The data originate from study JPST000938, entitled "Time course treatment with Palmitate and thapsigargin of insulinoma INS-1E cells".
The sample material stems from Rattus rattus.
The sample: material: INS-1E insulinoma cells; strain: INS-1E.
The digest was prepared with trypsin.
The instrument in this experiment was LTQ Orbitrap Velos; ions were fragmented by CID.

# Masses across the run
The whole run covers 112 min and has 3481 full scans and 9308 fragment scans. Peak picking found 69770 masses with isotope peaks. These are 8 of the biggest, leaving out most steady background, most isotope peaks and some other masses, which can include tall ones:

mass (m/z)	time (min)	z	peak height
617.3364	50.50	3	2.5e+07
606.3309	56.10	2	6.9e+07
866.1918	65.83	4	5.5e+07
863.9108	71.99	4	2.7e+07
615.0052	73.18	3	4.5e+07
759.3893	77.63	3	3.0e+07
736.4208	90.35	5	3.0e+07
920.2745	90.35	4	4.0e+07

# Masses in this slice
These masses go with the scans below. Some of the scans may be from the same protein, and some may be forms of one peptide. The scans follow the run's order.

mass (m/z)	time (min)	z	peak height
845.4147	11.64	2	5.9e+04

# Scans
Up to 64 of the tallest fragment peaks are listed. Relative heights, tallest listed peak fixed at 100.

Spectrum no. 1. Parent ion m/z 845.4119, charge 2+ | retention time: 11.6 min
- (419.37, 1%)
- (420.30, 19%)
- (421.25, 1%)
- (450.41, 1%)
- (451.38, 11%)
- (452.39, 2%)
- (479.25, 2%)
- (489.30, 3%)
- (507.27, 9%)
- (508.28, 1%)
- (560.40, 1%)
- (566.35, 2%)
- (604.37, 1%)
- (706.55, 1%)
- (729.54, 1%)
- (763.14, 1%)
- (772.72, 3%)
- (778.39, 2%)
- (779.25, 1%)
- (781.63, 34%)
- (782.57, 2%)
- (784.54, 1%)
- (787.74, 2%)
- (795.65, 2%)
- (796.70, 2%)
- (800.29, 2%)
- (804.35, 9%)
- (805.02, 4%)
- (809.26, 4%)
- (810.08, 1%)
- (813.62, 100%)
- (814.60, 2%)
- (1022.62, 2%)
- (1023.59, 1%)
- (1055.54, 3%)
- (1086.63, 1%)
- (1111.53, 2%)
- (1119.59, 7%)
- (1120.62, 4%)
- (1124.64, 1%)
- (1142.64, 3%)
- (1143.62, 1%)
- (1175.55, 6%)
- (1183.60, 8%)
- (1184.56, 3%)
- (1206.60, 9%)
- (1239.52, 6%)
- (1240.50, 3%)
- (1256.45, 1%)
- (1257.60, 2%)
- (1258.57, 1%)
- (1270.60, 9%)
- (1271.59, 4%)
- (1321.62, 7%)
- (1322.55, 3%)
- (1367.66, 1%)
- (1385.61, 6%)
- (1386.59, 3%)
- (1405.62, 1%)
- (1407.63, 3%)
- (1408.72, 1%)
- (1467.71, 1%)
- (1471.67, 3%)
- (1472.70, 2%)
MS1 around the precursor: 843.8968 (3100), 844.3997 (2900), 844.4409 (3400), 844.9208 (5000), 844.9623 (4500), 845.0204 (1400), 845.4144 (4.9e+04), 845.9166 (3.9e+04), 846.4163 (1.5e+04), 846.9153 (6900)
Peptide call: [+304.2054]-DSPPM[+15.9949]M[+15.9949]EDK[+304.2054] 0.90
Protein: Proline-rich protein 3 (Prr3, Q6MG07, Rattus norvegicus)
Peak labels: b2 (507.27); y2 (566.35); y7 (1183.60); y8-CH4SO (1206.60); b8 (1239.52); y8 (1270.60); y8 M+1 (1271.59)

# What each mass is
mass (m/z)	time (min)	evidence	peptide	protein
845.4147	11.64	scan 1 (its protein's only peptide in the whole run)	[+304.2054]-DSPPM[+15.9949]M[+15.9949]EDK[+304.2054]	Prr3 (rests on one peptide)